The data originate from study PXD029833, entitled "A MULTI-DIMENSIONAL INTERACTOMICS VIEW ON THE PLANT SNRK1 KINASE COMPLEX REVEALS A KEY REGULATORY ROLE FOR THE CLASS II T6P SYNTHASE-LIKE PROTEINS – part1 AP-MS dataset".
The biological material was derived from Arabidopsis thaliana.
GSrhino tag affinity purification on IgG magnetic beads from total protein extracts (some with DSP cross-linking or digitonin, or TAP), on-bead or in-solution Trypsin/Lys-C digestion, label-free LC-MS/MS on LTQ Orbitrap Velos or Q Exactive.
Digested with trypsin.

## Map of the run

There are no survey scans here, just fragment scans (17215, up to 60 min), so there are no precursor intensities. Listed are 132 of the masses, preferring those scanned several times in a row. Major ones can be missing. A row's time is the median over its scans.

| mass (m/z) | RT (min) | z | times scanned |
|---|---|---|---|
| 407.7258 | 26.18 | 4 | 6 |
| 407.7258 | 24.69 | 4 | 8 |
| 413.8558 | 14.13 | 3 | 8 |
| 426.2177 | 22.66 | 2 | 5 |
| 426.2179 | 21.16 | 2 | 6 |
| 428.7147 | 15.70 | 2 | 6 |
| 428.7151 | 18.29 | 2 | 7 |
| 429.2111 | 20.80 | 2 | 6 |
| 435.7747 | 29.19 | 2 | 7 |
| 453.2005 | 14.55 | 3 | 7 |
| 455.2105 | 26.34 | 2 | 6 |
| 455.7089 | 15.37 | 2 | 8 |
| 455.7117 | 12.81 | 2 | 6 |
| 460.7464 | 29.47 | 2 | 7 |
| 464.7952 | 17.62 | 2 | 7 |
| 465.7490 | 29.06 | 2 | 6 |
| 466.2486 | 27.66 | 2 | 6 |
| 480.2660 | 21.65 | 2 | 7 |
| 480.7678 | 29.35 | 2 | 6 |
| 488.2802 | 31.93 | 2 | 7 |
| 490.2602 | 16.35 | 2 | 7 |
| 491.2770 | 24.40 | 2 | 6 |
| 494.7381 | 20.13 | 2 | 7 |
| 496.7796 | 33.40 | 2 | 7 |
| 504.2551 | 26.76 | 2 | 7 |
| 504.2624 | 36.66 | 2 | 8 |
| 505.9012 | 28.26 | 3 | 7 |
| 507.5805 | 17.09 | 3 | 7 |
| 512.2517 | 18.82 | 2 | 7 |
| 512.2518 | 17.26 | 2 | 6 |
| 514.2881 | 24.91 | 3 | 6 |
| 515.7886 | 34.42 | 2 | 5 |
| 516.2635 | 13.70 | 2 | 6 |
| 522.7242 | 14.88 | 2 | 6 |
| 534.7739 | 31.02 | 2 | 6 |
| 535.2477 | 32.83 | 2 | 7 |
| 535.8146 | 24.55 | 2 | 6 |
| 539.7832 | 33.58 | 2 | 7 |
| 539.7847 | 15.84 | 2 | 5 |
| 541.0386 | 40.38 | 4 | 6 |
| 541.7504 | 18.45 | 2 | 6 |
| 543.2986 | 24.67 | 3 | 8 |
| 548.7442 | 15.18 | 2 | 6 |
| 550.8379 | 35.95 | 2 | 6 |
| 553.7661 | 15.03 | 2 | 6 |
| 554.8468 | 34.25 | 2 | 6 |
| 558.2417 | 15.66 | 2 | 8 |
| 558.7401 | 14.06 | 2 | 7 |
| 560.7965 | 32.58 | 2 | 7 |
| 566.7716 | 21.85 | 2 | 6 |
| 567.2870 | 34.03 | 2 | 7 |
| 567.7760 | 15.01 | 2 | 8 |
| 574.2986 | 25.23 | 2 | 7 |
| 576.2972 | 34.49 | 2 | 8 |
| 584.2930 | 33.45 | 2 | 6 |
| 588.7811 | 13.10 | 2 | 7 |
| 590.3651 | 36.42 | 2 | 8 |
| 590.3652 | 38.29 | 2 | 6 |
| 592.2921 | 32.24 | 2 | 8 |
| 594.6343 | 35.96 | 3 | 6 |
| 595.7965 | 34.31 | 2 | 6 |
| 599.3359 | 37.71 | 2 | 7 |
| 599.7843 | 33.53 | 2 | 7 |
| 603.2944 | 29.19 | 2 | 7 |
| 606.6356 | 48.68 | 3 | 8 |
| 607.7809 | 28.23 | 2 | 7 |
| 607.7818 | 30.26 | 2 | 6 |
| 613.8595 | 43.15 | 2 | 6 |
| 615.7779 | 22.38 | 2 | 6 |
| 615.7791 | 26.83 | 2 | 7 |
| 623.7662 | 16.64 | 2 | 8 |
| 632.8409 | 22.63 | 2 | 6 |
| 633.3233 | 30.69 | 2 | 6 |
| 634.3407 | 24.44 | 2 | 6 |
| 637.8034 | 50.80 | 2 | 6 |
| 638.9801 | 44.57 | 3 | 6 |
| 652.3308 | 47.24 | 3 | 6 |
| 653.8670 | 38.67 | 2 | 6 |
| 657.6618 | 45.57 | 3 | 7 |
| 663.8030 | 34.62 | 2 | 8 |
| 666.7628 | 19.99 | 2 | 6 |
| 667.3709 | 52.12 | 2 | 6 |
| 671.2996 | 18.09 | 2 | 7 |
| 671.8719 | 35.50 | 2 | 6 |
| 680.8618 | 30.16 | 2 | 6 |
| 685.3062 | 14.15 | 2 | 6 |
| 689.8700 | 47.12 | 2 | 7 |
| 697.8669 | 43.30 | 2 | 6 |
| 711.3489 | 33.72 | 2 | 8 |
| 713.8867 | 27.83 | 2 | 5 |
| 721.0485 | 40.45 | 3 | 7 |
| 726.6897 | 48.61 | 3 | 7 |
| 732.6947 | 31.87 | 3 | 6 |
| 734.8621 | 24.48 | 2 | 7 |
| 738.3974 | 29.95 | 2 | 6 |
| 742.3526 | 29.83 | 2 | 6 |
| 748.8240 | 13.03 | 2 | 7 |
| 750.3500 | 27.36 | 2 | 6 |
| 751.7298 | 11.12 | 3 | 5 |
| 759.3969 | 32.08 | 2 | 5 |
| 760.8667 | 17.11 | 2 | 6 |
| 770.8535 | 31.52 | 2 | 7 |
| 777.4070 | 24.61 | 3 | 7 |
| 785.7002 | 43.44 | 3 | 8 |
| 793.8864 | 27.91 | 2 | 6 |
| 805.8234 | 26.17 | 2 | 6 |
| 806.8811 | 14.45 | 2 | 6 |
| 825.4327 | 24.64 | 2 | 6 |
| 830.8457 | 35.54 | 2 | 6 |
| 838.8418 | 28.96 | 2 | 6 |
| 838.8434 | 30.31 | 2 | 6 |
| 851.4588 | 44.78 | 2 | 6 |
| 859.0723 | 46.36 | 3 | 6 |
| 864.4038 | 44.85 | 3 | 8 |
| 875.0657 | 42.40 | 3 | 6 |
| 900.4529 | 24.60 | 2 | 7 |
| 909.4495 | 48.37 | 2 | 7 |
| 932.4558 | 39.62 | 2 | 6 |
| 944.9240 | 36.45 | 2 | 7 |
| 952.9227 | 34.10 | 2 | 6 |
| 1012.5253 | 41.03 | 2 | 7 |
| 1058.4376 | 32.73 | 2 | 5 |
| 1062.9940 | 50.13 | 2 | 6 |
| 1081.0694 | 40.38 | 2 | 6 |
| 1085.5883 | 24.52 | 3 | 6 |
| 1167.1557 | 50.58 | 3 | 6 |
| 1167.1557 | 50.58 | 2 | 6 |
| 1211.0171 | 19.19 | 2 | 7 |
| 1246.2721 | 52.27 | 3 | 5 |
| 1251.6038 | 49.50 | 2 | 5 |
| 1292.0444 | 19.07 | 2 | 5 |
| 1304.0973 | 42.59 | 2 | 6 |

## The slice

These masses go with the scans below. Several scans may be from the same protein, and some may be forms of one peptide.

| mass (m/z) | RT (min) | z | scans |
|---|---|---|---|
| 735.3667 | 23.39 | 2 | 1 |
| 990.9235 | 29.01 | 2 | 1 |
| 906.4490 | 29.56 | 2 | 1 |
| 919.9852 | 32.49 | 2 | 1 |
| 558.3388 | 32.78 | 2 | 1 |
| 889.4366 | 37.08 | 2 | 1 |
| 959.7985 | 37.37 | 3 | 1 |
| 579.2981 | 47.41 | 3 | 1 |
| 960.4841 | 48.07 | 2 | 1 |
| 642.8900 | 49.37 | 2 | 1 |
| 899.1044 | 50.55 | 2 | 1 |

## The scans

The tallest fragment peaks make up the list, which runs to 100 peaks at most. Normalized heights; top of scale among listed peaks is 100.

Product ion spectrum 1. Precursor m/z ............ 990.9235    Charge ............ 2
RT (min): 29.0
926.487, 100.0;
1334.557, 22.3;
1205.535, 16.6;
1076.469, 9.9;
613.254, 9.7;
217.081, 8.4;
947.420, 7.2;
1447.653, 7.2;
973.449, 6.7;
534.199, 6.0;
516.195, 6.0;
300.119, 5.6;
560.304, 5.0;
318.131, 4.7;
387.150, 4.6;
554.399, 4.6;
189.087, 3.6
Interpretation: SETSEIEEEEEEGNELK
Conf.: 99%
Explained peaks: a2+ (189.087) | b2+ (217.081) | b3-H2O+ (300.119) | b3+ (318.131) | b4-H2O+ (387.150) | b5-H2O+ (516.195) | b5+ (534.199) | y5+ (560.304) | y8+ (947.420) | y9+ (1076.469) | y10+ (1205.535) | y11+ (1334.557) | y12+ (1447.653)

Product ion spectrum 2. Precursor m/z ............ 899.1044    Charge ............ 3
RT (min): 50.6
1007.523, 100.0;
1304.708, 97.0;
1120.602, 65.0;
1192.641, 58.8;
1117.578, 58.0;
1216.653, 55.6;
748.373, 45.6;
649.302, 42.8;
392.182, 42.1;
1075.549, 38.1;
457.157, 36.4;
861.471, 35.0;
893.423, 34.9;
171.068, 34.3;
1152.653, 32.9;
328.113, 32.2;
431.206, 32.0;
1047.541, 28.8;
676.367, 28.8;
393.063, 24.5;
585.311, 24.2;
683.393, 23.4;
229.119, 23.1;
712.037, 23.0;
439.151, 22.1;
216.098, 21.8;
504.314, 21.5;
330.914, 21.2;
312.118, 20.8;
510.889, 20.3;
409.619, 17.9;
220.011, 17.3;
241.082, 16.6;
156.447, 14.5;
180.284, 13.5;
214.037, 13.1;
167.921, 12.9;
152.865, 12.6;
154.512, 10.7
Interpretation: unassigned

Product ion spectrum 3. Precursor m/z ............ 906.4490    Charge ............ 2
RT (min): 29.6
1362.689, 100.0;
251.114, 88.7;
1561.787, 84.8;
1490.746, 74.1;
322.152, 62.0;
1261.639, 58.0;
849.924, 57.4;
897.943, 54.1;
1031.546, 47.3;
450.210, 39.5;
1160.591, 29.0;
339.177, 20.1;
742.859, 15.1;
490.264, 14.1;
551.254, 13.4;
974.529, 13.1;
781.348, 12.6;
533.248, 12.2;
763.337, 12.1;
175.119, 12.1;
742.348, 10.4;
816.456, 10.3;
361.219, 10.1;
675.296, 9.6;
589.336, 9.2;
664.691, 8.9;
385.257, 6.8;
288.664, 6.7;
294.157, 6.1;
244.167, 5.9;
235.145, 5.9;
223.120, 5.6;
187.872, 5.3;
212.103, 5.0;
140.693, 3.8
Interpretation: [+42.0106]-AHAQTTEGASQVVESVR
Conf.: 99%
Explained peaks: y1+ (175.119) | a2+ (223.120) | b2+ (251.114) | a3+ (294.157) | b3+ (322.152) | y3+ (361.219) | b4+ (450.210) | y4+ (490.264) | b5-H2O+ (533.248) | b5+ (551.254) | y5+ (589.336) | b7-H2O+ (763.337) | b7+ (781.348) | y7+ (816.456) | y16++ (849.924) | prec-NH3++ (897.943) | y9+ (974.529) | y10+ (1031.546) | y11+ (1160.591) | y12+ (1261.639) | y13+ (1362.689) | y14+ (1490.746) | y15+ (1561.787)

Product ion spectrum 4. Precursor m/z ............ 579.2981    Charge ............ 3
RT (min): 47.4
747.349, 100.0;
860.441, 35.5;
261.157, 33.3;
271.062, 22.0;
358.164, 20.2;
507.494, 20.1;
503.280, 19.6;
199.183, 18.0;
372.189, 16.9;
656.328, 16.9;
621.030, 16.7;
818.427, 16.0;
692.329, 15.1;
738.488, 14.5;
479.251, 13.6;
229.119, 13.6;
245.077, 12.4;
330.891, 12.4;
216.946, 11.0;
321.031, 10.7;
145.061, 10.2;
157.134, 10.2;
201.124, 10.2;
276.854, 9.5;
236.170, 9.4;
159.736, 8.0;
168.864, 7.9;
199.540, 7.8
Interpretation: GSFTEAVALIDEIENK
Conf.: 90%
Explained peaks: b2+ (145.061) | int. ID-CO (201.124) | int. ID (229.119) | int. DE (245.077) | y2+ (261.157) | int. IDE (358.164) | y3-H2O+ (372.189) | y4+ (503.280) | b7+ (692.329) | y6+ (747.349) | y7+ (860.441)

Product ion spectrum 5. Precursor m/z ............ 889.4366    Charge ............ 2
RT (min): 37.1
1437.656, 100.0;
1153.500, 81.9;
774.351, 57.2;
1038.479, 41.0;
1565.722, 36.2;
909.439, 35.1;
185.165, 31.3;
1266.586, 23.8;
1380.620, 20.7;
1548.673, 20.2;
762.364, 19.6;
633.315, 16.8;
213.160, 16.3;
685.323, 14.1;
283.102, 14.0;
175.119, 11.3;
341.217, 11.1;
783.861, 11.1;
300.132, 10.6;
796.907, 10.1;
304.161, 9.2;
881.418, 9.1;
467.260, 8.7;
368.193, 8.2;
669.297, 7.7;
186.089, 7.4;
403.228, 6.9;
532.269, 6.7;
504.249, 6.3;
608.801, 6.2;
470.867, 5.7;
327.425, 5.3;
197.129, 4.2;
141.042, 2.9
Interpretation: VIQGNLDEFETEVER
Conf.: 99%
Explained peaks: y1+ (175.119) | a2+ (185.165) | int. QG (186.089) | b2+ (213.160) | int. QGN (300.132) | y2+ (304.161) | b3+ (341.217) | y3+ (403.228) | y4+ (532.269) | y5+ (633.315) | y6+ (762.364) | y13-H2O++ (774.351) | y7+ (909.439) | y8+ (1038.479) | y9+ (1153.500) | y10+ (1266.586) | y11+ (1380.620) | y12+ (1437.656) | y13-NH3+ (1548.673) | y13+ (1565.722)

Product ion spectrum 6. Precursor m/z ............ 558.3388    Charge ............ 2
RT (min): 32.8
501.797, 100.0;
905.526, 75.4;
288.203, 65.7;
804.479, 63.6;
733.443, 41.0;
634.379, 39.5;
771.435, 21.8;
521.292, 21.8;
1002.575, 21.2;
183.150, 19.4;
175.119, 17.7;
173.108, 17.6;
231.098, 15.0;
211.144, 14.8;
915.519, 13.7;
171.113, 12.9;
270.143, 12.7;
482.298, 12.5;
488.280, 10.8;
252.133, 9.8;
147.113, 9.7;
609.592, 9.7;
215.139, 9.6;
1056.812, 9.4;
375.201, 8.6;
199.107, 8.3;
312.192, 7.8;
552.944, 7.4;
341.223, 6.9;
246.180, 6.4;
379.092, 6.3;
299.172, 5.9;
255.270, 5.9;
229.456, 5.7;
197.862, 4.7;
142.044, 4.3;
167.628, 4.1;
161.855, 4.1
Interpretation: LPTAVLSTSVK
Conf.: 99%
Explained peaks: y1+ (147.113) | int. AV (171.113) | a2+ (183.150) | int. PT (199.107) | b2+ (211.144) | y2+ (246.180) | int. PTA-H2O (252.133) | int. PTA (270.143) | b3+ (312.192) | b5+ (482.298) | y10++ (501.797) | y5+ (521.292) | y6+ (634.379) | y7+ (733.443) | y8+ (804.479) | y9+ (905.526) | y10+ (1002.575)

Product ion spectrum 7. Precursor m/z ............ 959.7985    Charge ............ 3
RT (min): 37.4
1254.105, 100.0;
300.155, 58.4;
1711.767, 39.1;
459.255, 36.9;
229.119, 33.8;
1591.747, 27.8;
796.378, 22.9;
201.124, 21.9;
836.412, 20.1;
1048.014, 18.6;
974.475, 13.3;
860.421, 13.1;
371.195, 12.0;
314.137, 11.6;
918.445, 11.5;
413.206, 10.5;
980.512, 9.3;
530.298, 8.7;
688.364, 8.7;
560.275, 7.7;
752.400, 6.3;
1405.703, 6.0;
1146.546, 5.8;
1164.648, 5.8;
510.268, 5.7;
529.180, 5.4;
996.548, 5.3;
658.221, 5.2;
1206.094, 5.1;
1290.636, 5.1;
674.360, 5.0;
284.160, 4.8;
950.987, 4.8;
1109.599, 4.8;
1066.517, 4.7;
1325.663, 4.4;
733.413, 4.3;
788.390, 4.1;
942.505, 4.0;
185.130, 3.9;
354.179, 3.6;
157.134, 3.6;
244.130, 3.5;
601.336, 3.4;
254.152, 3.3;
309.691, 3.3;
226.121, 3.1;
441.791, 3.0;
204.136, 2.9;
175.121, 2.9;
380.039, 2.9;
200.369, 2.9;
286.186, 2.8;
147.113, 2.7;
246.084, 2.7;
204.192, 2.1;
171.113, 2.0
Interpretation: DLAAPTDVFIDKPPTGESSTM[+15.9949]SAAPGTGK
Conf.: 90%
Explained peaks: y1+ (147.113) | int. LA-CO (157.134) | int. LA (185.130) | a2+ (201.124) | y2+ (204.136) | int. APG (226.121) | b2+ (229.119) | int. DK (244.130) | b3+ (300.155) | int. PTD (314.137) | b4+ (371.195) | int. PTDV (413.206) | y5+ (459.255) | y6+ (530.298) | int. PTDVF (560.275) | y7+ (601.336) | y8+ (688.364) | y17++ (796.378) | y18++ (860.421) | y10-H2O+ (918.445) | y20++ (974.475) | y21++ (1048.014) | y23-NH3++ (1146.546) | y25++ (1254.105) | y17+ (1591.747)

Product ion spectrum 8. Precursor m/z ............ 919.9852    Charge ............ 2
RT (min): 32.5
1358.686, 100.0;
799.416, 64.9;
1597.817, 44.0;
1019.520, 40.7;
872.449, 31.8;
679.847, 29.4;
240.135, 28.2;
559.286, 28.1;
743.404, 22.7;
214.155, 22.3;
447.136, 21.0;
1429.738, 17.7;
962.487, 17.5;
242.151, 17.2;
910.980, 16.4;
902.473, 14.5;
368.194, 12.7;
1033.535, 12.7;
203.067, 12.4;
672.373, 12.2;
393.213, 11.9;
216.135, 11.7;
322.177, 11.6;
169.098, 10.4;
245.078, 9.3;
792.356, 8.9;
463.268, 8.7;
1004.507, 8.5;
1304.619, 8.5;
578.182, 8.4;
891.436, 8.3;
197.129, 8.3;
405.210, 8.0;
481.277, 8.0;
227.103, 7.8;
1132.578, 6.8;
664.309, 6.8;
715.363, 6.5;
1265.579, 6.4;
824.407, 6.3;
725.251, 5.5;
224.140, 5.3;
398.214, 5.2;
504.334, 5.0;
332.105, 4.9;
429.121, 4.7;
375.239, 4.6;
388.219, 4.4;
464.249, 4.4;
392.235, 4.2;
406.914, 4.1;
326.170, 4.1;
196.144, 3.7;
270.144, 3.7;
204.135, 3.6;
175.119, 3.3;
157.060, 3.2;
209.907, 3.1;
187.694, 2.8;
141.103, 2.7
Interpretation: QLPAAPEVATSNAALSNGK
Conf.: 90%
Explained peaks: int. PA-CO (141.103) | int. PA (169.098) | y2+ (204.135) | a2+ (214.155) | b2-H2O+ (224.140) | int. PE (227.103) | int. PAA (240.135) | b2+ (242.151) | b3-NH3+ (322.177) | int. PEV (326.170) | b4-H2O+ (392.235) | b4-NH3+ (393.213) | y4+ (405.210) | b5-H2O+ (463.268) | b5-NH3+ (464.249) | b5+ (481.277) | y14++ (679.847) | y15++ (715.363) | y17++ (799.416) | prec-H2O++ (910.980) | y10+ (962.487) | y11+ (1033.535) | y12+ (1132.578) | y14+ (1358.686) | y15+ (1429.738) | y17+ (1597.817)

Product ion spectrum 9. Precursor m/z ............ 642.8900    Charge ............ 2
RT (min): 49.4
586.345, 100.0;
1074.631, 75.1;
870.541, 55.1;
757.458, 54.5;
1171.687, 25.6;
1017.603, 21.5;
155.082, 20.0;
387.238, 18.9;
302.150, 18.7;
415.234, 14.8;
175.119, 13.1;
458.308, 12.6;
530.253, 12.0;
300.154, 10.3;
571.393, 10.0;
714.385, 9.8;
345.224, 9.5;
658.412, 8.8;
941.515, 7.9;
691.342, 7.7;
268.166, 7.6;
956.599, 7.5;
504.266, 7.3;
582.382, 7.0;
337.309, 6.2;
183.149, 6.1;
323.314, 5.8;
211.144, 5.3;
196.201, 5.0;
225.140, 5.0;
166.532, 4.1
Interpretation: LPGFLDAIIGIR
Conf.: 99%
Explained peaks: int. PG (155.082) | y1+ (175.119) | a2+ (183.149) | b2+ (211.144) | b3+ (268.166) | int. LDA (300.154) | int. PGF (302.150) | y3+ (345.224) | a4+ (387.238) | b4+ (415.234) | y4+ (458.308) | y5+ (571.393) | y11++ (586.345) | b7+ (714.385) | y7+ (757.458) | y8+ (870.541) | y9+ (1017.603) | y10+ (1074.631) | y11+ (1171.687)

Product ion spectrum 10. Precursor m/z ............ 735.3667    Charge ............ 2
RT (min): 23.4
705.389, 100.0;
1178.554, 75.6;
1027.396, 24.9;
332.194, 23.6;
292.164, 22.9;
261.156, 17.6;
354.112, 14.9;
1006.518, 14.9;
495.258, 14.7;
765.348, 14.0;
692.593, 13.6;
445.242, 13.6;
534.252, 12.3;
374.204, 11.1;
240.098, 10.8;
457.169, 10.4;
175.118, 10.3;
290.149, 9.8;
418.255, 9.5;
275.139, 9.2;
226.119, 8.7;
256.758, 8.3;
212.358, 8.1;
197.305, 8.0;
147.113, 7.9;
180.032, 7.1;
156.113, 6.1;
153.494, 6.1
Interpretation: YKDGDSVPLYANK
Conf.: 99%
Explained peaks: y1+ (147.113) | y2+ (261.156) | b2-NH3+ (275.139) | b2+ (292.164) | y3+ (332.194) | int. PLYA (445.242) | y4+ (495.258) | y6+ (705.389) | b7+ (765.348) | y9+ (1006.518) | y11+ (1178.554)

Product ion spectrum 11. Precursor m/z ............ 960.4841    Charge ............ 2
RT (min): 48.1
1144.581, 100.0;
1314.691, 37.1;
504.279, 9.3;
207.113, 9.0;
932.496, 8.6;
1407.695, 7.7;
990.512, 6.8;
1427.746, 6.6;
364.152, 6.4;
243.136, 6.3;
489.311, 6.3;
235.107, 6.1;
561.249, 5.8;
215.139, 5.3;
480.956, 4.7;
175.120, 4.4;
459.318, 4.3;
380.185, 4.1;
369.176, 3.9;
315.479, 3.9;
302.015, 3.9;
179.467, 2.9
Interpretation: SFEELGLPDSLLDSLER
Conf.: 99%
Explained peaks: y1+ (175.120) | a2+ (207.113) | b2+ (235.107) | b3+ (364.152) | y4+ (504.279) | y8+ (932.496) | y10+ (1144.581) | y12+ (1314.691) | y13+ (1427.746)

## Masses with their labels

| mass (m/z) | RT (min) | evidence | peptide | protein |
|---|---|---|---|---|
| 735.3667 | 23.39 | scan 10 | YKDGDSVPLYANK | TMN3 |
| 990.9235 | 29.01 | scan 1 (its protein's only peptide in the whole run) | SETSEIEEEEEEGNELK | At1g53460/T3F20_21 (Q9LPG2) (rests on one peptide) |
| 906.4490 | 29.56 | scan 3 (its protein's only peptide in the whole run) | [+42.0106]-AHAQTTEGASQVVESVR | DNA-directed RNA polymerase subunit (A0A178V7U2) (rests on one peptide) |
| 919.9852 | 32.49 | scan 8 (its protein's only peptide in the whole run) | QLPAAPEVATSNAALSNGK | PRP19A (rests on one peptide) |
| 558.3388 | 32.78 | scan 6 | LPTAVLSTSVK | RPN2A |
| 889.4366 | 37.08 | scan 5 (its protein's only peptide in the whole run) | VIQGNLDEFETEVER | At1g22970/F19G10_8 (O23126) (rests on one peptide) |
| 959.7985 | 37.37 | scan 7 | DLAAPTDVFIDKPPTGESSTM[+15.9949]SAAPGTGK | Eukaryotic translation initiation factor 3 subunit G (Q9C5Y9) |
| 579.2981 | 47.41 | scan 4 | GSFTEAVALIDEIENK | At3g13160 |
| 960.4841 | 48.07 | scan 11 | SFEELGLPDSLLDSLER | RH47 |
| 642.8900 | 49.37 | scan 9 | LPGFLDAIIGIR | TIG |
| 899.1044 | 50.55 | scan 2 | no label | - |